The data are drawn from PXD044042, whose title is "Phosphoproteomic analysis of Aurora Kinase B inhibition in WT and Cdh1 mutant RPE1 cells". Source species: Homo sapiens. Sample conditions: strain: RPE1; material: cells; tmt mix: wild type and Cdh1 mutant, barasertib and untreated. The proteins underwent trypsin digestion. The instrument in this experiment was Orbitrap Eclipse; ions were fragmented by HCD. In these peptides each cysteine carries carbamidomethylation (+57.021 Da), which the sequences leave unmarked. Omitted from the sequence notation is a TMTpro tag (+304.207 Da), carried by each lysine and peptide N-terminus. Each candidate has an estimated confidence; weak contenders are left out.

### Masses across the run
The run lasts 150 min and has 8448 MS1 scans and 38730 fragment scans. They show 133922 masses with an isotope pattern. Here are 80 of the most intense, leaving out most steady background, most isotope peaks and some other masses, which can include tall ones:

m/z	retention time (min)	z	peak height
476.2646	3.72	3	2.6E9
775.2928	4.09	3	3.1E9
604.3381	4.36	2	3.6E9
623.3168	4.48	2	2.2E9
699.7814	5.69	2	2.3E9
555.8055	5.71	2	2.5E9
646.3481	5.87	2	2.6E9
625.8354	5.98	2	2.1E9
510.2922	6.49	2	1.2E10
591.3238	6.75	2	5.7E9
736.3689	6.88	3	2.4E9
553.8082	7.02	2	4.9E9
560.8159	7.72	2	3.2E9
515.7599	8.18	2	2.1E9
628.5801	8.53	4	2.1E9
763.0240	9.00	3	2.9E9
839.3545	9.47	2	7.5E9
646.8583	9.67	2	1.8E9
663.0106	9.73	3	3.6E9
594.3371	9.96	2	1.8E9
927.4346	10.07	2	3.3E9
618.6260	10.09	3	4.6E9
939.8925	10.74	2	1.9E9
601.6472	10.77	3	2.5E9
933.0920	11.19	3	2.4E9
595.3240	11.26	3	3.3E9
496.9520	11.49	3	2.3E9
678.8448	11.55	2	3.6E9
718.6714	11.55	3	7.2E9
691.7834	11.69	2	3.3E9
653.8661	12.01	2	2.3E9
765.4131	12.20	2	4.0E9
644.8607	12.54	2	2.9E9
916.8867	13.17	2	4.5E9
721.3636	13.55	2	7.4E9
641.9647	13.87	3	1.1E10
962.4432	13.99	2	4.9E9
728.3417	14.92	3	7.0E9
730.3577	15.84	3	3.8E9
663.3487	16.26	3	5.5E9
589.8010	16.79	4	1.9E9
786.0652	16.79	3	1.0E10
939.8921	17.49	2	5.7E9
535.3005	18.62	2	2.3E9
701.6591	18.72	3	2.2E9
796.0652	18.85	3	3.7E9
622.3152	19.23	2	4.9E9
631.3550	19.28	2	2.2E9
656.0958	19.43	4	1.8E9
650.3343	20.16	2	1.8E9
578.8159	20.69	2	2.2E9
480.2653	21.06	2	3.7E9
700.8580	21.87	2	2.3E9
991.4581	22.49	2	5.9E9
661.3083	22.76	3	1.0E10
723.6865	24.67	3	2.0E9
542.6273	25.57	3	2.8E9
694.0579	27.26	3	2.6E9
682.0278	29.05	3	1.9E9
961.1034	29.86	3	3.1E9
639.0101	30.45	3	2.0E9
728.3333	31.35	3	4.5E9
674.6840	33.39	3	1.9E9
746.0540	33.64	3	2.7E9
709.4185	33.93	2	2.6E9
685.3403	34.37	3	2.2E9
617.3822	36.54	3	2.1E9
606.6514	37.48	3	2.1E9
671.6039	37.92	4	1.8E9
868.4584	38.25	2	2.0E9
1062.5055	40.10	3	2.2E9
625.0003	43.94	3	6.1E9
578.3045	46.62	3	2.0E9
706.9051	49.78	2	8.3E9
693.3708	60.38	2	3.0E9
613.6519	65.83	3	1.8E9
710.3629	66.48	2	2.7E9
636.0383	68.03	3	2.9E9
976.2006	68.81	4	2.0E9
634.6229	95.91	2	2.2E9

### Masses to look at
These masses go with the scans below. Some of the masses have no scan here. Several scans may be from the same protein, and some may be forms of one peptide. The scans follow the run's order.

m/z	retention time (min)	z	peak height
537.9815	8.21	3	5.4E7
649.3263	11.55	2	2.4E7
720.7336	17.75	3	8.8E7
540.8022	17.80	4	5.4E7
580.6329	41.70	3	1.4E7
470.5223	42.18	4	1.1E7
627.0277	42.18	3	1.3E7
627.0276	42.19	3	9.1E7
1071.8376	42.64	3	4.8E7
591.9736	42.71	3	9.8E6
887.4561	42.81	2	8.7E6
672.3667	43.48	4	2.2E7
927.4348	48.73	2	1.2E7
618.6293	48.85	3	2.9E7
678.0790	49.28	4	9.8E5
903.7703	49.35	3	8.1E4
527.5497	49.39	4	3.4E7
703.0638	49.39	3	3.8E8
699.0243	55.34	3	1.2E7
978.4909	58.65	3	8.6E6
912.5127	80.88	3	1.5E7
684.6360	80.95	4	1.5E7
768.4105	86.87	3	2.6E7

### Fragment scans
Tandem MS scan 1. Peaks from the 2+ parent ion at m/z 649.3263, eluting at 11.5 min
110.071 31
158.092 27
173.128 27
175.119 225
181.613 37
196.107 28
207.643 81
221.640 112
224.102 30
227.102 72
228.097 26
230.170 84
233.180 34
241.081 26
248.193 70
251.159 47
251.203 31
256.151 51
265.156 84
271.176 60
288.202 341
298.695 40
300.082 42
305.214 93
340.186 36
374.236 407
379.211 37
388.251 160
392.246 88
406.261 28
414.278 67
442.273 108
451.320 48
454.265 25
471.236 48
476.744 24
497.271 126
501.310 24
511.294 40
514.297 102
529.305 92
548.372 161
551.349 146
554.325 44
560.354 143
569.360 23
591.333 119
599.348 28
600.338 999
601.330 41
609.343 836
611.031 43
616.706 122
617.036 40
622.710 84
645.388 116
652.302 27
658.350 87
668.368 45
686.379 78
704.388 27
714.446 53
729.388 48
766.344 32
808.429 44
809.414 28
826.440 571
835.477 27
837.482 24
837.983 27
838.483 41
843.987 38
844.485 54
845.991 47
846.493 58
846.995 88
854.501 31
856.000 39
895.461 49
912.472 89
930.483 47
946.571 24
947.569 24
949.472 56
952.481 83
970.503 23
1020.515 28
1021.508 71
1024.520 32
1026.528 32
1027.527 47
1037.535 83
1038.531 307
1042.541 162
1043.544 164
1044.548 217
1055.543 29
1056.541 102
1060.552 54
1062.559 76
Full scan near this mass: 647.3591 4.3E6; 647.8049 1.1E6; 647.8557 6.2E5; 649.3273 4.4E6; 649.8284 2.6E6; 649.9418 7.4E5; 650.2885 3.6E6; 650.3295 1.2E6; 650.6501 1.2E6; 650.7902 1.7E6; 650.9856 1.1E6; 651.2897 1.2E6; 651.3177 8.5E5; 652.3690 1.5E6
Explained peaks: 175.12 y1 | 288.20 y2 | 514.30 y4 | 601.33 y5 | 658.35 y6 | 729.39 y7 | 826.44 y8 | 158.09 y1-17 | 271.18 y2-17 | 497.27 y4-17 | 808.43 y8-18 | 809.41 y8-17 | 599.35 b4-98 | 686.38 b5-98 | 766.34 b5-18 | 912.47 b7-98 | 600.34 p-98^2 | 340.19 int PEL | 305.21 cleaved tag
Proposed sequence: S[Phospho]PAGSPELR
Match probability: 99%

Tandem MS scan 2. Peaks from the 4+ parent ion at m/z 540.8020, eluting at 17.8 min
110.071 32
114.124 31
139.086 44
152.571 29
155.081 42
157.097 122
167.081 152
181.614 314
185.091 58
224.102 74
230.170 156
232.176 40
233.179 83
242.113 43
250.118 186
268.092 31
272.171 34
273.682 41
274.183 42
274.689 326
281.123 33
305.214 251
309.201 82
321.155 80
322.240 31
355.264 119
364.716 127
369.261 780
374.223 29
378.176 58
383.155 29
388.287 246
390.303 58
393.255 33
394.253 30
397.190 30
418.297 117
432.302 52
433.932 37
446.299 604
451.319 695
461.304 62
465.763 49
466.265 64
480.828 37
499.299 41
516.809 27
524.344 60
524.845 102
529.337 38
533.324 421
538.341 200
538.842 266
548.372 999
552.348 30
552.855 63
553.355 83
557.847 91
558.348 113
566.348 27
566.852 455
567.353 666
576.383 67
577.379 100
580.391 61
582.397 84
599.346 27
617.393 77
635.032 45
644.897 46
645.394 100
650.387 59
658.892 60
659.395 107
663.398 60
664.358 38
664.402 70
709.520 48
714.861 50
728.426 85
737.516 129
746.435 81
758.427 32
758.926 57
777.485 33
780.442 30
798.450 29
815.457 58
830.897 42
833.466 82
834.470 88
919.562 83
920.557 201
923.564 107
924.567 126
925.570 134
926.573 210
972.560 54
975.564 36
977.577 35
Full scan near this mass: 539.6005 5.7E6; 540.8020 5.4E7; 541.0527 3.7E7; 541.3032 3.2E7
Explained peaks: 451.32 y1 | 548.37 y2 | 274.69 y2^2 | 737.52 b1 | 369.26 b1^2 | 446.30 b3^2 | 538.34 b5^2 | 566.85 b6^2 | 658.89 b8^2 | 617.39 y3-98 | 309.20 y3-98^2 | 746.44 y4-98 | 833.47 y5-98 | 465.76 y6-98^2 | 529.34 b5-18^2 | 557.85 b6-18^2 | 709.52 a1 | 155.08 int PG | 157.10 int PS-28 | 167.08 int PS-18 | 185.09 int PS | 224.10 int GPS-18 | 242.11 int GPS | 305.21 cleaved tag | 538.84 b5^2 M+1 | 558.35 b6-18^2 M+1 | 834.47 y5-98 M+1
Proposed sequence: KPGPSGPSES[Phospho]PK
Match probability: 99%

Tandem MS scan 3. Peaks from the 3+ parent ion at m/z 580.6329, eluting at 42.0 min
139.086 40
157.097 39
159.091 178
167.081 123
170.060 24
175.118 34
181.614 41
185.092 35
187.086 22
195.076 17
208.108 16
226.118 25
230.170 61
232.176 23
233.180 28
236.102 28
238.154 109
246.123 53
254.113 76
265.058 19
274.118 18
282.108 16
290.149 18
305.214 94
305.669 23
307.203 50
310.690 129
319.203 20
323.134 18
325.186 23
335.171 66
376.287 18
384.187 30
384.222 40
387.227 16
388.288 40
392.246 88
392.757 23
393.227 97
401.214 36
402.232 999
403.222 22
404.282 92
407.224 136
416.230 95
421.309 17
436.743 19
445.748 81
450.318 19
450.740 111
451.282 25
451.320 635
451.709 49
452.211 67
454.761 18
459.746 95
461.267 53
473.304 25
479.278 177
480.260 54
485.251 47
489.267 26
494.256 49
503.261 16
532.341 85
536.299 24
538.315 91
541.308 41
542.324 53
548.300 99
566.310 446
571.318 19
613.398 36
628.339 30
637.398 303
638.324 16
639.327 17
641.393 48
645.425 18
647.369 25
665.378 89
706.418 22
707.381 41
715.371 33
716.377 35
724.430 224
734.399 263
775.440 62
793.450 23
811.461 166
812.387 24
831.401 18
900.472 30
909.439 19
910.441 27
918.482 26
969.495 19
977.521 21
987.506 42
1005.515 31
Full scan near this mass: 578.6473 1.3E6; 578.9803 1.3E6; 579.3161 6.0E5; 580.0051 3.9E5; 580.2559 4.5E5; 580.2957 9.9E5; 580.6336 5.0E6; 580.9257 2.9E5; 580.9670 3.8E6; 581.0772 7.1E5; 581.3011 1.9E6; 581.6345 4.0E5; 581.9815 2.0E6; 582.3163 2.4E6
Explained peaks: 451.32 y1 | 637.40 y2 | 319.20 y2^2 | 724.43 y3 | 811.46 y4 | 454.76 y5^2 | 392.25 b1 | 479.28 b2 | 566.31 b3 | 665.38 b4 | 310.69 y2-17^2 | 706.42 y3-18 | 793.45 y4-18 | 489.27 y6-98^2 | 461.27 b2-18 | 548.30 b3-18 | 647.37 b4-18 | 734.40 b5-98 | 918.48 b7-98 | 1005.52 b8-98 | 451.28 a2 | 538.32 a3 | 157.10 int PS-28 | 167.08 int PS-18 | 185.09 int PS | 246.12 int SW-28 | 265.06 int S[Phospho]P | 274.12 int SW | 159.09 imm(W) | 305.21 cleaved tag
Proposed sequence: SSSVS[Phospho]PSSWK
Match probability: 99%

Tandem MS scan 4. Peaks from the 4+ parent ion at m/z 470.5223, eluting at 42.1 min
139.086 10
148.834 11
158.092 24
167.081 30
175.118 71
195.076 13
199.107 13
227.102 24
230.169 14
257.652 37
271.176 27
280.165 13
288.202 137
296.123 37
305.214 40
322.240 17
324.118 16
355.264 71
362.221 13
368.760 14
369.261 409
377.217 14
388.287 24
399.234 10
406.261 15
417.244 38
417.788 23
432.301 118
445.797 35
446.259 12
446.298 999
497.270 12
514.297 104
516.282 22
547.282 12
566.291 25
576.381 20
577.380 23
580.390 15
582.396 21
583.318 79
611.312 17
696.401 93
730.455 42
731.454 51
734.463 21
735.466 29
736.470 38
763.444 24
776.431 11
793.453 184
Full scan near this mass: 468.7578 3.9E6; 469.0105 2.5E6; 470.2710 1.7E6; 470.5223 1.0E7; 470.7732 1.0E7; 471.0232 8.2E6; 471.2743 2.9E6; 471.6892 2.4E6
Explained peaks: 175.12 y1 | 288.20 y2 | 417.24 y3 | 514.30 y4 | 257.65 y4^2 | 369.26 b1^2 | 417.79 b2^2 | 446.30 b3^2 | 158.09 y1-17 | 271.18 y2-17 | 399.23 y3-18 | 497.27 y4-17 | 583.32 y5-98 | 696.40 y6-98 | 793.45 y7-98 | 199.11 int PE-28 | 227.10 int PE | 305.21 cleaved tag
Proposed sequence: KPGPPLS[Phospho]PEIR
Match probability: 99%

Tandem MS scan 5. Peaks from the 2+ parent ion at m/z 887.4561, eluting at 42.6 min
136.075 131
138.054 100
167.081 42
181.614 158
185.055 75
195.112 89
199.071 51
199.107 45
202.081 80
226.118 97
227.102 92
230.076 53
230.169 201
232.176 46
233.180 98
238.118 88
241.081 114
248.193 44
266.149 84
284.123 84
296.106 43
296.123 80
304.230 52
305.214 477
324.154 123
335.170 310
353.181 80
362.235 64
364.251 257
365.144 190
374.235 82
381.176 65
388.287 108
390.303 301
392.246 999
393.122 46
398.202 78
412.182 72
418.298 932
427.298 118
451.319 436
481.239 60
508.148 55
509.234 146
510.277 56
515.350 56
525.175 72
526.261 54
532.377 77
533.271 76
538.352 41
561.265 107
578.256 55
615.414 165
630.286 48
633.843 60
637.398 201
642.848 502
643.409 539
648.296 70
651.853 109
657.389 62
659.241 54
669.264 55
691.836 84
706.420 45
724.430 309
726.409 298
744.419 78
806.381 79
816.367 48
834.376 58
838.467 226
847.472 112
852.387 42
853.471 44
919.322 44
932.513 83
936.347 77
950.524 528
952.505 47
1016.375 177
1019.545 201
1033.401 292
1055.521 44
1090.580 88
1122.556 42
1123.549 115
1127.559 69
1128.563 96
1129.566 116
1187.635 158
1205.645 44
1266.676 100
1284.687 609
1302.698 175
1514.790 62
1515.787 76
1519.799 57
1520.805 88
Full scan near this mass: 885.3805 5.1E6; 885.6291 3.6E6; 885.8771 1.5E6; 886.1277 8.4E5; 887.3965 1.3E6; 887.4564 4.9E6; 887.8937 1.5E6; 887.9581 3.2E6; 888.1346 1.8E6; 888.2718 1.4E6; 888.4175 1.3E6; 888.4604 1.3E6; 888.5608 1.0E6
Explained peaks: 451.32 y1 | 637.40 y2 | 724.43 y3 | 853.47 y4 | 950.52 y5 | 691.84 y9^2 | 392.25 b1 | 657.39 b4 | 706.42 y3-18 | 932.51 y5-18 | 1019.55 y6-98 | 510.28 y6-98^2 | 1090.58 y7-98 | 1187.64 y8-98 | 1284.69 y9-98 | 642.85 y9-98^2 | 726.41 b5-98 | 806.38 b5-18 | 952.51 b7-98 | 364.25 a1 | 838.47 p-98^2 | 266.15 int PPA | 659.24 int PPAS[Phospho]PE | 305.21 cleaved tag
Proposed sequence: SPPAS[Phospho]PESWK
Match probability: 99%

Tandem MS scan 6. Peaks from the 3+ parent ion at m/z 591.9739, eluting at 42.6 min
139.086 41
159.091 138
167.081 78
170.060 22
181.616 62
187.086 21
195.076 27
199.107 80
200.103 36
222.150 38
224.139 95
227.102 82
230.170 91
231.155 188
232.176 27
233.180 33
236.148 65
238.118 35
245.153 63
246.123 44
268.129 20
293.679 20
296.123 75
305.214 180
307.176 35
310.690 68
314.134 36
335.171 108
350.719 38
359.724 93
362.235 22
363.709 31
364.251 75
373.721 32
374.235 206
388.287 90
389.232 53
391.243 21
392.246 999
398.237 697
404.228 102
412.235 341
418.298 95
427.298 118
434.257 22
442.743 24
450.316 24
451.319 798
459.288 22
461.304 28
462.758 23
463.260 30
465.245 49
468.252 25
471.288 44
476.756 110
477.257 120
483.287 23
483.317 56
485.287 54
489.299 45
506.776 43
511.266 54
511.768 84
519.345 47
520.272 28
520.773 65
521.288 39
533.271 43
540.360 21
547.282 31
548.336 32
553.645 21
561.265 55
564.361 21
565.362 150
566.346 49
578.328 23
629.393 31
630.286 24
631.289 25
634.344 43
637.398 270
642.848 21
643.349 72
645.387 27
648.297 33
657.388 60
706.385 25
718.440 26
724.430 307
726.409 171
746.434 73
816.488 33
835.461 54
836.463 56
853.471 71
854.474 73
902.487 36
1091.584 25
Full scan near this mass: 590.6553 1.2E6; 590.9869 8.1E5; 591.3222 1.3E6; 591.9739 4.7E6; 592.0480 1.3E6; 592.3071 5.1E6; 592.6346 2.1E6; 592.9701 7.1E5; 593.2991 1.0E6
Same neutral mass as scan 5, in a different charge state and at about the same time. The peaks in common include scan 5's b1, b4, y1, y2, y3 and y4.
Explained peaks: 451.32 y1 | 637.40 y2 | 724.43 y3 | 853.47 y4 | 392.25 b1 | 489.30 b2 | 657.39 b4 | 310.69 y2-17^2 | 835.46 y4-18 | 642.85 y9-98^2 | 471.29 b2-18 | 726.41 b5-98 | 364.25 a1 | 461.30 a2 | 629.39 a4 | 296.12 int PES-18 | 314.13 int PES | 159.09 imm(W) | 305.21 cleaved tag | 836.46 y4-18 M+1 | 854.47 y4 M+1
Proposed sequence: SPPAS[Phospho]PESWK
Match probability: 99%

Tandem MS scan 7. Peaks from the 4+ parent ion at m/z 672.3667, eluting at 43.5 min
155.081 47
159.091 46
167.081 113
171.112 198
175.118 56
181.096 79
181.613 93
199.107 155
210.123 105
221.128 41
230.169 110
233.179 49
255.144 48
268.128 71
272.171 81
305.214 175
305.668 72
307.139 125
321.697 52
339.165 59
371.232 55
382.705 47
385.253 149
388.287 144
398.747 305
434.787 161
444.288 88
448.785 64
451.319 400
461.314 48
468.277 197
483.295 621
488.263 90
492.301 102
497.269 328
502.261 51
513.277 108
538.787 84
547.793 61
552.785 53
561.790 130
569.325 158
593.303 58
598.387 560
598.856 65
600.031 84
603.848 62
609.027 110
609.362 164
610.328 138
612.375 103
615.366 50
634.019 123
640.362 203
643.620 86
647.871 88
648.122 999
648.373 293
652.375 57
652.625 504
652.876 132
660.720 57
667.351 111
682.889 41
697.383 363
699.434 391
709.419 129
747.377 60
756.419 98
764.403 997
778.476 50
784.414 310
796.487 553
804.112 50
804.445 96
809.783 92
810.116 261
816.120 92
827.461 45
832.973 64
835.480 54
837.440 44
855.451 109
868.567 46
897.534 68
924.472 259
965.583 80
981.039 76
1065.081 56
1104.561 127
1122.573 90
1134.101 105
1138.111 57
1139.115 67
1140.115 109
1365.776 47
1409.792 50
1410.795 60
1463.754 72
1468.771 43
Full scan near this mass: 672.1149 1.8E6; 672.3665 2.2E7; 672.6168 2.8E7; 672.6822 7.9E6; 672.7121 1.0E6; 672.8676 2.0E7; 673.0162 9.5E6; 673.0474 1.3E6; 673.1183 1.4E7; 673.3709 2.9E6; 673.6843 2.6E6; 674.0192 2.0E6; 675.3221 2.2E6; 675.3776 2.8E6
Explained peaks: 175.12 y1 | 272.17 y2 | 513.28 y5 | 610.33 y6 | 305.67 y6^2 | 667.35 y7 | 764.40 y8 | 382.71 y8^2 | 598.86 y9^2 | 461.31 b1 | 448.79 b6^2 | 255.14 y2-17 | 593.30 y6-17 | 747.38 y8-17 | 682.89 y10-18^2 | 1104.56 y19-18^2 | 612.38 b3-17 | 965.58 b7-98 | 483.30 b7-98^2 | 603.85 b10-98^2 | 647.87 p-98^4 | 339.17 int PPGS | 159.09 imm(W) | 305.21 cleaved tag
Proposed sequence: RPAPAVS[Phospho]PGSWKPGPPGSPR
Match probability: 98%

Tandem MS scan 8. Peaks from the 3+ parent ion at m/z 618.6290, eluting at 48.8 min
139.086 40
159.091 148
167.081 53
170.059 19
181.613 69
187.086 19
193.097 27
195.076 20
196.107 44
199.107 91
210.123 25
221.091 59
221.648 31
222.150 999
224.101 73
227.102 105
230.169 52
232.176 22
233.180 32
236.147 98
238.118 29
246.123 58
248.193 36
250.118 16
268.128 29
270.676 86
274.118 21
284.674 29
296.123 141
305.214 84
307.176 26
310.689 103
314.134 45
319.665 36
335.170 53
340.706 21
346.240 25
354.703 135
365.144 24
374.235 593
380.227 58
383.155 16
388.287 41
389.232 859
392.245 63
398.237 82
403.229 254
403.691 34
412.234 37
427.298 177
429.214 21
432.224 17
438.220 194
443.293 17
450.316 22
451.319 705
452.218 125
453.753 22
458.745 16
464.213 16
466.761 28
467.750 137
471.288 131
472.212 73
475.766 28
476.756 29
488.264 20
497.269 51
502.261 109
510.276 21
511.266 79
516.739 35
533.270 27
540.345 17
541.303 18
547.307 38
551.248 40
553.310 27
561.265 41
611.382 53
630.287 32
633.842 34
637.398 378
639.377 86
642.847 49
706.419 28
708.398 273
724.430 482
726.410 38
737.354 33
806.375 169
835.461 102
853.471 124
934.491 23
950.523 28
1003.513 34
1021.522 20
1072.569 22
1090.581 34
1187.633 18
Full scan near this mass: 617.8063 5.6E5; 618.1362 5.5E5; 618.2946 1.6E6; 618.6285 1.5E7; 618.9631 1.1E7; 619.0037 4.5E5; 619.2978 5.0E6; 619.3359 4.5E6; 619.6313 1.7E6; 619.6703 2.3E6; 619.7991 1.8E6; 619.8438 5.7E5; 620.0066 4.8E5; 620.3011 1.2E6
Relative to scan 6, this peptide measures about 79.97 Da heavier. Shared peaks include scan 6's y1, y2, y3 and y4. Moved by the same mass: that scan's b1 to 472.21, b4 to 737.35.
Explained peaks: 451.32 y1 | 637.40 y2 | 724.43 y3 | 853.47 y4 | 950.52 y5 | 475.77 y5^2 | 472.21 b1 | 737.35 b4 | 310.69 y2-17^2 | 706.42 y3-18 | 835.46 y4-18 | 466.76 y5-18^2 | 510.28 y6-98^2 | 1090.58 y7-98 | 1187.63 y8-98 | 642.85 y9-98^2 | 471.29 b2-98 | 551.25 b2-18 | 639.38 b4-98 | 806.38 b5-98 | 296.12 int PES-18 | 314.13 int PES | 159.09 imm(W) | 305.21 cleaved tag
Proposed sequence: S[Phospho]PPAS[Phospho]PESWK
Match probability: 99%

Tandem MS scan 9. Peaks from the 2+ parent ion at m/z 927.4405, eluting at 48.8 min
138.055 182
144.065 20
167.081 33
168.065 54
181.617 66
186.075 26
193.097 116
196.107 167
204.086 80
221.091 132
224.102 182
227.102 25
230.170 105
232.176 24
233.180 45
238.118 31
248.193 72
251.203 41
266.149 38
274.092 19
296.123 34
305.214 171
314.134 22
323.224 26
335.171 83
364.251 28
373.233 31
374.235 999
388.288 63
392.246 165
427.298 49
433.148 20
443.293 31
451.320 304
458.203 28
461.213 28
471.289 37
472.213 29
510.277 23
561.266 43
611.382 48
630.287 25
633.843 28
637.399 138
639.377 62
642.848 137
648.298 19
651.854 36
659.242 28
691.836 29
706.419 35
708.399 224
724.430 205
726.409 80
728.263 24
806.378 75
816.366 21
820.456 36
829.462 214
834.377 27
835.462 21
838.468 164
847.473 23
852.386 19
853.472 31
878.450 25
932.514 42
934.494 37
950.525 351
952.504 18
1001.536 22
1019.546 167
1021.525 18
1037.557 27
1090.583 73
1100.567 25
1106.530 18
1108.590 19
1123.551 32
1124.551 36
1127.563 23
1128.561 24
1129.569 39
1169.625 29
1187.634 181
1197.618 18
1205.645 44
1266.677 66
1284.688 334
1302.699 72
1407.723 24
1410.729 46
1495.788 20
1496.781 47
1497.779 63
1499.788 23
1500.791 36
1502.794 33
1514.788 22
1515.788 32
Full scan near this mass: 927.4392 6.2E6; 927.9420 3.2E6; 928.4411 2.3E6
Same neutral mass as scan 8, at another charge and at about the same time. Recurring here: scan 8's b1, y1, y2, y3, y4 and y5.
Explained peaks: 451.32 y1 | 637.40 y2 | 724.43 y3 | 853.47 y4 | 950.53 y5 | 691.84 y9^2 | 472.21 b1 | 706.42 y3-18 | 835.46 y4-18 | 932.51 y5-18 | 1019.55 y6-98 | 510.28 y6-98^2 | 1090.58 y7-98 | 1187.63 y8-98 | 1284.69 y9-98 | 642.85 y9-98^2 | 471.29 b2-98 | 639.38 b4-98 | 806.38 b5-98 | 878.45 p-98^2 | 266.15 int PPA | 296.12 int PES-18 | 314.13 int PES | 433.15 int PPAS[Phospho] | 659.24 int PPAS[Phospho]PE | 305.21 cleaved tag
Proposed sequence: S[Phospho]PPAS[Phospho]PESWK
Match probability: 99%

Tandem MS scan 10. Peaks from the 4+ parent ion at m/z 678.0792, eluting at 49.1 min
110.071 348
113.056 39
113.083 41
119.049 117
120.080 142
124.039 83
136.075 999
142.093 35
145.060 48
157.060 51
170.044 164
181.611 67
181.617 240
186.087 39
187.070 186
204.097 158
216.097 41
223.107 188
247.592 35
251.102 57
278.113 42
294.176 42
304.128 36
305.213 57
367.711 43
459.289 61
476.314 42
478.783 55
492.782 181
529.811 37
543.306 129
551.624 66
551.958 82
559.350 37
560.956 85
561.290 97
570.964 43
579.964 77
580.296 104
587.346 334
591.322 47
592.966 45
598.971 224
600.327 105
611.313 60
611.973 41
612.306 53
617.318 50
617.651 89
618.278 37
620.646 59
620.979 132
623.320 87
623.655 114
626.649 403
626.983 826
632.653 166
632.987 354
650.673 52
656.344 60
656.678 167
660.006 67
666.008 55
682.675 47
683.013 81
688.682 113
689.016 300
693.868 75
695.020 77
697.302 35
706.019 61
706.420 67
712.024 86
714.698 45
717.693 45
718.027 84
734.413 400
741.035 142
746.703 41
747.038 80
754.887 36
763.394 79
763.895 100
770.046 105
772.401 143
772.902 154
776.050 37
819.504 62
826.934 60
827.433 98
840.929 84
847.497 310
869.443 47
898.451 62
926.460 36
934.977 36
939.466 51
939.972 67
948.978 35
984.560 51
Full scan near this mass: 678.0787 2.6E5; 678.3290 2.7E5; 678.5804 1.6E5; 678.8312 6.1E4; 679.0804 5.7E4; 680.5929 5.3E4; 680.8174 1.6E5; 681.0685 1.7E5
Explained peaks: 204.10 y2 | 459.29 b2 | 587.35 b3 | 734.41 b4 | 847.50 b5 | 984.56 b6 | 492.78 b6^2 | 543.31 b7^2 | 600.33 b8^2 | 772.40 b11^2 | 840.93 b12^2 | 560.96 b12^3 | 869.44 b13^2 | 579.96 b13^3 | 598.97 b14^3 | 632.65 b15^3 | 186.09 y2-18 | 187.07 y2-17 | 591.32 b8-18^2 | 763.39 b11-18^2 | 939.47 b15-18^2 | 559.35 a3 | 706.42 a4 | 819.50 a5 | 216.10 int TN | 223.11 int SY-28 | 251.10 int SY | 278.11 int YN | 110.07 imm(H) | 120.08 imm(F) | 136.08 imm(Y) | 305.21 cleaved tag | 561.29 b12^3 M+1 | 580.30 b13^3 M+1 | 632.99 b15^3 M+1 | 763.90 b11-18^2 M+1 | 772.90 b11^2 M+1 | 939.97 b15-18^2 M+1
Proposed sequence: PGQFIHTNWTGHGGTVSSSSYNA
Match probability: 99%

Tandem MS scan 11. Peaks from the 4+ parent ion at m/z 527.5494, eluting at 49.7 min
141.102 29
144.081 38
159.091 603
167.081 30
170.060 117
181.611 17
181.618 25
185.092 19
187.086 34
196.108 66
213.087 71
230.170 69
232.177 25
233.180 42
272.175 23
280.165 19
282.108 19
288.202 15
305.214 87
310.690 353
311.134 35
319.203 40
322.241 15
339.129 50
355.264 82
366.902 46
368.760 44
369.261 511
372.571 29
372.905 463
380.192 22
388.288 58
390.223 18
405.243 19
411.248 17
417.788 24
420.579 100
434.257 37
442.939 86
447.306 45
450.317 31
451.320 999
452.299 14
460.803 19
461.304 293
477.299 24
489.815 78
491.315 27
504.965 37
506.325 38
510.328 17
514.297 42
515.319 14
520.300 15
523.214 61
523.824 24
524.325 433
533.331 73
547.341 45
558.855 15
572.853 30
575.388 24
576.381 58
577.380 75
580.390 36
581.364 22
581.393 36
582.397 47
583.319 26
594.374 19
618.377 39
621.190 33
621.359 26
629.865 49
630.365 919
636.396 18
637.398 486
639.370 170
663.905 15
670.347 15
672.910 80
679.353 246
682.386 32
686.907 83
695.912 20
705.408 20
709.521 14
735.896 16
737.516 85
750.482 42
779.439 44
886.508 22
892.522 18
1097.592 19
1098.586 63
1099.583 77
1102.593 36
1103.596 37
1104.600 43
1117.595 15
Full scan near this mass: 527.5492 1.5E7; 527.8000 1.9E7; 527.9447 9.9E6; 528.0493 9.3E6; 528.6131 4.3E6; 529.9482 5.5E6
Explained peaks: 451.32 y1 | 637.40 y2 | 319.20 y2^2 | 750.48 y3 | 737.52 b1 | 369.26 b1^2 | 417.79 b2^2 | 461.30 b3^2 | 489.82 b4^2 | 679.35 b7^2 | 735.90 b8^2 | 310.69 y2-17^2 | 452.30 b3-18^2 | 524.33 b5-98^2 | 572.85 b6-98^2 | 630.37 b7-98^2 | 670.35 b7-18^2 | 686.91 b8-98^2 | 709.52 a1 | 167.08 int PS-18 | 185.09 int PS | 213.09 int PD | 621.19 int PSGS[Phospho]PD | 159.09 imm(W) | 305.21 cleaved tag
Proposed sequence: KPSGS[Phospho]PDLWK
Match probability: 99%

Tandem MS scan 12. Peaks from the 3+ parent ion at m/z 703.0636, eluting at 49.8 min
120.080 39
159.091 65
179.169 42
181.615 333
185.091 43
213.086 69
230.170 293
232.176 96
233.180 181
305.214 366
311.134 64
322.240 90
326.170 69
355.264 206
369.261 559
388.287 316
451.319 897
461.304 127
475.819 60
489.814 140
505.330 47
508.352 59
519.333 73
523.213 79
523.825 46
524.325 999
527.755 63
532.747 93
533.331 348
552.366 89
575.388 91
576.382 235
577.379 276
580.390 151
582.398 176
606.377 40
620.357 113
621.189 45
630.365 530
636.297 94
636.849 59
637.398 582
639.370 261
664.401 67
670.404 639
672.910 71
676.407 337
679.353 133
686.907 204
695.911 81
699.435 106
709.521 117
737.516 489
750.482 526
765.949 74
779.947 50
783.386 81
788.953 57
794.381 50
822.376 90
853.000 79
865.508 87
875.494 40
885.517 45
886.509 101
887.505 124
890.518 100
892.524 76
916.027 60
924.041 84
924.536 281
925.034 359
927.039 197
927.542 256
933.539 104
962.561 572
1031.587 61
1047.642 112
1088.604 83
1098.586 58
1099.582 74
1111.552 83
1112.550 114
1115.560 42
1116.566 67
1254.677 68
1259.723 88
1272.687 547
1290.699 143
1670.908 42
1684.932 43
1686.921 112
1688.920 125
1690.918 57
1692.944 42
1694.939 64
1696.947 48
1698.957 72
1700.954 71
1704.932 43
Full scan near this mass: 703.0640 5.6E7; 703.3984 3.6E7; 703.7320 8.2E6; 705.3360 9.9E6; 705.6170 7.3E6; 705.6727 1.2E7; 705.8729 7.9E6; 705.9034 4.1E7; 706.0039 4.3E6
The same neutral mass as scan 11, at another charge and at about the same time. Shared peaks include scan 11's b1, b1^2, b3^2, b4^2, b7^2, y1, y2 and y3.
Explained peaks: 451.32 y1 | 637.40 y2 | 750.48 y3 | 865.51 y4 | 962.56 y5 | 737.52 b1 | 369.26 b1^2 | 461.30 b3^2 | 489.81 b4^2 | 679.35 b7^2 | 1031.59 y6-98 | 1111.55 y6-18 | 1088.60 y7-98 | 1272.69 y9-98 | 636.85 y9-98^2 | 1047.64 b5-98 | 524.33 b5-98^2 | 1259.72 b7-98 | 630.37 b7-98^2 | 686.91 b8-98^2 | 779.95 b9-98^2 | 709.52 a1 | 670.40 p-98^3 | 185.09 int PS | 213.09 int PD | 326.17 int PDL | 621.19 int PSGS[Phospho]PD | 159.09 imm(W) | 305.21 cleaved tag | 1112.55 y6-18 M+1
Proposed sequence: KPSGS[Phospho]PDLWK
Match probability: 99%

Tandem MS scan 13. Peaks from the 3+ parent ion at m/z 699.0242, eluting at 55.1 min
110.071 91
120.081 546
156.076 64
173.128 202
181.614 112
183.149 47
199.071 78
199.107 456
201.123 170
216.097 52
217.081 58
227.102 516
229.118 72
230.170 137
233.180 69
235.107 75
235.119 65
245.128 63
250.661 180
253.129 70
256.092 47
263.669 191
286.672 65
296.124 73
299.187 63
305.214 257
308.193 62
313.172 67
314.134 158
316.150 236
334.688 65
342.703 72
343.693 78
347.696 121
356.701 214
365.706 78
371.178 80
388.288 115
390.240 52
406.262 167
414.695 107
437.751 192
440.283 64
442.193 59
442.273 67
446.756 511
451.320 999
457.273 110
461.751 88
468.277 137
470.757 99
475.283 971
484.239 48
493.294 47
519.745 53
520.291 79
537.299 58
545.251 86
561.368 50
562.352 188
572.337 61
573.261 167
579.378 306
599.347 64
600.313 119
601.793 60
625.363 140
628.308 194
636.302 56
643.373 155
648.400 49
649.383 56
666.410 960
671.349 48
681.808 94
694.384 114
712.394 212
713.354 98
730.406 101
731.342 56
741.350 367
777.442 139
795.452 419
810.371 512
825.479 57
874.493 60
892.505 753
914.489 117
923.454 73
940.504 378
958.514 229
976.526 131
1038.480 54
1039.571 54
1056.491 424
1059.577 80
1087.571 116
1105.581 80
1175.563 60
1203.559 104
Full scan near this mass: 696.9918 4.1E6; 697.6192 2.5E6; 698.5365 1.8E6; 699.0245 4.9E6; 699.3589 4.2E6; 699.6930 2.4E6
Explained peaks: 451.32 y1 | 579.38 y2 | 666.41 y3 | 795.45 y4 | 892.51 y5 | 446.76 y5^2 | 1039.57 y6 | 520.29 y6^2 | 406.26 b1 | 573.26 b2 | 741.35 b4 | 1056.49 b7 | 1203.56 b8 | 561.37 y2-18 | 562.35 y2-17 | 648.40 y3-18 | 649.38 y3-17 | 777.44 y4-18 | 874.49 y5-18 | 437.75 y5-18^2 | 475.28 b2-98 | 572.34 b3-98 | 643.37 b4-98 | 730.41 b5-98 | 810.37 b5-18 | 923.45 b6-18 | 958.51 b7-98 | 1038.48 b7-18 | 1105.58 b8-98 | 713.35 a4 | 1175.56 a8 | 173.13 int SL-28 | 199.07 int ES-18 | 199.11 int PE-28 | 201.12 int SL | 216.10 int SQ | 217.08 int ES | 227.10 int PE | 229.12 int LD | 245.13 int FP | 296.12 int PES-18 | 314.13 int PES | 316.15 int SLD | 442.19 int PESQ | 484.24 int PASLD | 120.08 imm(F) | 305.21 cleaved tag
Proposed sequence: TS[Phospho]PASLDFPESQK
Match probability: 99%

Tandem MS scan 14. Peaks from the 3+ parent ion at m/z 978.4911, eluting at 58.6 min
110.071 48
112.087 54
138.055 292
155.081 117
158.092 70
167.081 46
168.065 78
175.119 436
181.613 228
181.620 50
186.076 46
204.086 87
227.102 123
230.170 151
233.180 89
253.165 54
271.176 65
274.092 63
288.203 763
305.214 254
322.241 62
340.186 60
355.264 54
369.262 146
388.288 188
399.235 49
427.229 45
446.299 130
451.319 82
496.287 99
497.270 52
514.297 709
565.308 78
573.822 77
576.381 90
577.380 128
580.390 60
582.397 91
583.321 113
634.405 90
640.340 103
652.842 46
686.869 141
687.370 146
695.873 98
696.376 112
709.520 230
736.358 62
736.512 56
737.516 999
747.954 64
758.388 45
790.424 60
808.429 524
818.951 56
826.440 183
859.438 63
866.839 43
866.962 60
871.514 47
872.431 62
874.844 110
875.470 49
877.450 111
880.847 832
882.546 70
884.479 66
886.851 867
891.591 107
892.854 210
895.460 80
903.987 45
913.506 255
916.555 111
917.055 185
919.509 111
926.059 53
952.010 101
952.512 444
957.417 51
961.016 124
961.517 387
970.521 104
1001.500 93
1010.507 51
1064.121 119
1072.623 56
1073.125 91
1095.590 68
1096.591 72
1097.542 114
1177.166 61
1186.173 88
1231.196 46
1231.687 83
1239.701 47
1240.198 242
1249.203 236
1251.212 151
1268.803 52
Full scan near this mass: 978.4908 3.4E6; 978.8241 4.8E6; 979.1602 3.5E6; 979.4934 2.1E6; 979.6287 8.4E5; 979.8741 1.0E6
Against scan 4, this peptide measures about 1054.39 Da heavier. Shared peaks include scan 4's b1^2, b3^2, y1, y2 and y4.
Explained peaks: 175.12 y1 | 288.20 y2 | 514.30 y4 | 737.52 b1 | 369.26 b1^2 | 891.59 b3 | 446.30 b3^2 | 158.09 y1-17 | 271.18 y2-17 | 399.24 y3-18 | 496.29 y4-18 | 497.27 y4-17 | 583.32 y5-98 | 640.34 y6-98 | 808.43 y8-98 | 634.41 b7-98^2 | 709.52 a1 | 340.19 int PEI | 112.09 imm(R-17) | 305.21 cleaved tag
Proposed sequence: KPGPPLS[Phospho]PEIRS[Phospho]PAGS[Phospho]PELR
Match probability: 75%

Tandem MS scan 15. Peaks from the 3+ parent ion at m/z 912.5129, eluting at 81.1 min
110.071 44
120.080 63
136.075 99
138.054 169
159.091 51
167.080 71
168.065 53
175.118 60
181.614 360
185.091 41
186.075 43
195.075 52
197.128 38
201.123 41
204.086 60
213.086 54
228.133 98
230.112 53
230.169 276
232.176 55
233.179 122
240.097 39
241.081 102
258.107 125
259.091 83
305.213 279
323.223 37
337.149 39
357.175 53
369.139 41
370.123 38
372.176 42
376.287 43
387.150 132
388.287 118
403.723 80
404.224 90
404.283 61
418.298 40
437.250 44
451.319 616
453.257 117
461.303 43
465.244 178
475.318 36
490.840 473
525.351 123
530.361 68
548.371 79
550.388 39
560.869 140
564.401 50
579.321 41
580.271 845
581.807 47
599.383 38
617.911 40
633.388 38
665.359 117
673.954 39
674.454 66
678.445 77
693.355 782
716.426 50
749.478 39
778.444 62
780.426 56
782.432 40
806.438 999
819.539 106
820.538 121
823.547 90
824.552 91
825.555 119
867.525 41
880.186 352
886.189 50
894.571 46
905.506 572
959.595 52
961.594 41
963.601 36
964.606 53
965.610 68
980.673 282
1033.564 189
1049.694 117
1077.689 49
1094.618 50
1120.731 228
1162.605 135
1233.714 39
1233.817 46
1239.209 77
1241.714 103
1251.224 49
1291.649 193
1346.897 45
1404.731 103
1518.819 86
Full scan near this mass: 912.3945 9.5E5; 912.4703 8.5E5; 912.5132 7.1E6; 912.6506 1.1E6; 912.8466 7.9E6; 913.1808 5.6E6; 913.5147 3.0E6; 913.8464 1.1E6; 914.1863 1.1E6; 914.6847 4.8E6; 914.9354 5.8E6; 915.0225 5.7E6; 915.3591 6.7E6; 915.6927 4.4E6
Explained peaks: 451.32 y1 | 980.67 y3 | 490.84 y3^2 | 465.24 b1 | 580.27 b2 | 693.36 b3 | 806.44 b4 | 905.51 b5 | 1033.56 b6 | 1162.61 b7 | 1291.65 b8 | 1404.73 b9 | 1049.69 y4-98 | 525.35 y4-98^2 | 1120.73 y5-98 | 560.87 y5-98^2 | 1233.82 y6-98 | 1346.90 y7-98 | 673.95 y7-98^2 | 437.25 a1 | 665.36 a3 | 778.44 a4 | 228.13 int VQ | 230.11 int QE-28 | 240.10 int QE-18 | 241.08 int EE-18 | 258.11 int QE | 259.09 int EE | 357.18 int VQE | 369.14 int QEE-18 | 372.18 int EEL | 387.15 int QEE | 530.36 int PK | 305.21 cleaved tag
Proposed sequence: CDILVQEELLAS[Phospho]PKK
Match probability: 99%

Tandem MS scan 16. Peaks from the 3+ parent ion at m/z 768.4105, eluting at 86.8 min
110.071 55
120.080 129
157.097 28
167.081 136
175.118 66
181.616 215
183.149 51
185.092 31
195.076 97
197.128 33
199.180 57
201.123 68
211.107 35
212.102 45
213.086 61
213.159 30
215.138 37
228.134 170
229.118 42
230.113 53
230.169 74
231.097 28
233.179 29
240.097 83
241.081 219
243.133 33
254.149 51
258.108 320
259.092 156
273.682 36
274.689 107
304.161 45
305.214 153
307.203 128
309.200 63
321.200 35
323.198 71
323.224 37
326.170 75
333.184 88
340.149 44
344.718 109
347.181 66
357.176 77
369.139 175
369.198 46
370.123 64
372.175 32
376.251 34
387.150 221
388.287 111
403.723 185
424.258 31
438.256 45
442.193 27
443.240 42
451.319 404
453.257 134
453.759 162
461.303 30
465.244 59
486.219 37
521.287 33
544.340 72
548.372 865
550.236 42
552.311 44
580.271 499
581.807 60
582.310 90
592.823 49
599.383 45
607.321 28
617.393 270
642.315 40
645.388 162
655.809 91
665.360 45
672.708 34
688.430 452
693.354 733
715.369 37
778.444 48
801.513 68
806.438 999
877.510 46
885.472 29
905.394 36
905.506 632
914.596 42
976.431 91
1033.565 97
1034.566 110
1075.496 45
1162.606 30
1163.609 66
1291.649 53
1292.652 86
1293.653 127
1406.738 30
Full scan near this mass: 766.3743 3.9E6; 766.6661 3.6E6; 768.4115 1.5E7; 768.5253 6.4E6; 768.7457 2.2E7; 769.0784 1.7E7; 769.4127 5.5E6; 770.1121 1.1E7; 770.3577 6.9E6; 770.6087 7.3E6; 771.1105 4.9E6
Compared with scan 15, the neutral mass is about 432.31 Da lighter. Shared peaks include that scan's b2, b3, b4, b5, b6, b7, b8 and y1. Shifted by that mass, divided by the ion's charge: that scan's y3 to 548.37 (y2 here), y3^2 to 274.69 (y2^2 here).
Explained peaks: 451.32 y1 | 548.37 y2 | 274.69 y2^2 | 715.37 y3 | 465.24 b1 | 580.27 b2 | 693.35 b3 | 806.44 b4 | 905.51 b5 | 1033.57 b6 | 1162.61 b7 | 1291.65 b8 | 617.39 y3-98 | 309.20 y3-98^2 | 688.43 y4-98 | 344.72 y4-98^2 | 801.51 y5-98 | 914.60 y6-98 | 665.36 a3 | 778.44 a4 | 877.51 a5 | 201.12 int DI-28 | 213.16 int LV | 215.14 int EL-28 | 228.13 int VQ | 229.12 int DI | 230.11 int QE-28 | 231.10 int EE-28 | 240.10 int QE-18 | 241.08 int EE-18 | 243.13 int EL | 258.11 int QE | 259.09 int EE | 357.18 int VQE | 369.14 int QEE-18 | 372.18 int EEL | 387.15 int QEE | 486.22 int VQEE | 305.21 cleaved tag | 1034.57 b6 M+1
Proposed sequence: CDILVQEELLAS[Phospho]PK
Match probability: 99%

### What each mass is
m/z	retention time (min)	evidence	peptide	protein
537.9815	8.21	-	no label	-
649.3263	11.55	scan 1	S[Phospho]PAGSPELR	CHAMP1
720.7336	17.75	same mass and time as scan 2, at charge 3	KPGPSGPSES[Phospho]PK	CHAMP1
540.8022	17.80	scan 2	KPGPSGPSES[Phospho]PK	CHAMP1
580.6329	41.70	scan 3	SSSVS[Phospho]PSSWK	CHAMP1
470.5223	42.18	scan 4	KPGPPLS[Phospho]PEIR	CHAMP1
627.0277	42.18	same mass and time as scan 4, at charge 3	KPGPPLS[Phospho]PEIR	CHAMP1
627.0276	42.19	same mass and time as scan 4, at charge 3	KPGPPLS[Phospho]PEIR	CHAMP1
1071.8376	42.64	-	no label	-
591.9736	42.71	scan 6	SPPAS[Phospho]PESWK	CHAMP1
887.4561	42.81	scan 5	SPPAS[Phospho]PESWK	CHAMP1
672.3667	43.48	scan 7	RPAPAVS[Phospho]PGSWKPGPPGSPR	CHAMP1
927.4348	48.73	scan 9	S[Phospho]PPAS[Phospho]PESWK	CHAMP1
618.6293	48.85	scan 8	S[Phospho]PPAS[Phospho]PESWK	CHAMP1
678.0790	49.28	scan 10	PGQFIHTNWTGHGGTVSSSSYNA	PGD
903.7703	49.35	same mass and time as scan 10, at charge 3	PGQFIHTNWTGHGGTVSSSSYNA	PGD
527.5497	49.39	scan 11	KPSGS[Phospho]PDLWK	CHAMP1
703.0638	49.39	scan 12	KPSGS[Phospho]PDLWK	CHAMP1
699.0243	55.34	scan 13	TS[Phospho]PASLDFPESQK	CHAMP1
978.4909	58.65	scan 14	KPGPPLS[Phospho]PEIRS[Phospho]PAGS[Phospho]PELR (uncertain)	CHAMP1, if the peptide is right
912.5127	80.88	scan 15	CDILVQEELLAS[Phospho]PKK	CHAMP1
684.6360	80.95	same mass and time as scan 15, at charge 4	CDILVQEELLAS[Phospho]PKK	CHAMP1
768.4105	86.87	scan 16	CDILVQEELLAS[Phospho]PK	CHAMP1

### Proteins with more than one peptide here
- Scans 1, 2, 3, 4, 5, 6, 7, 8, 9, 11, 12, 13, 15 and 16: 10 peptides of Chromosome alignment-maintaining phosphoprotein 1 (CHAMP1, Q96JM3). These scans cover residues 302-321, 372-391, 421-450, 458-470, 498-509 and 592-606 of its 812 residues. Scan 14 may belong here too.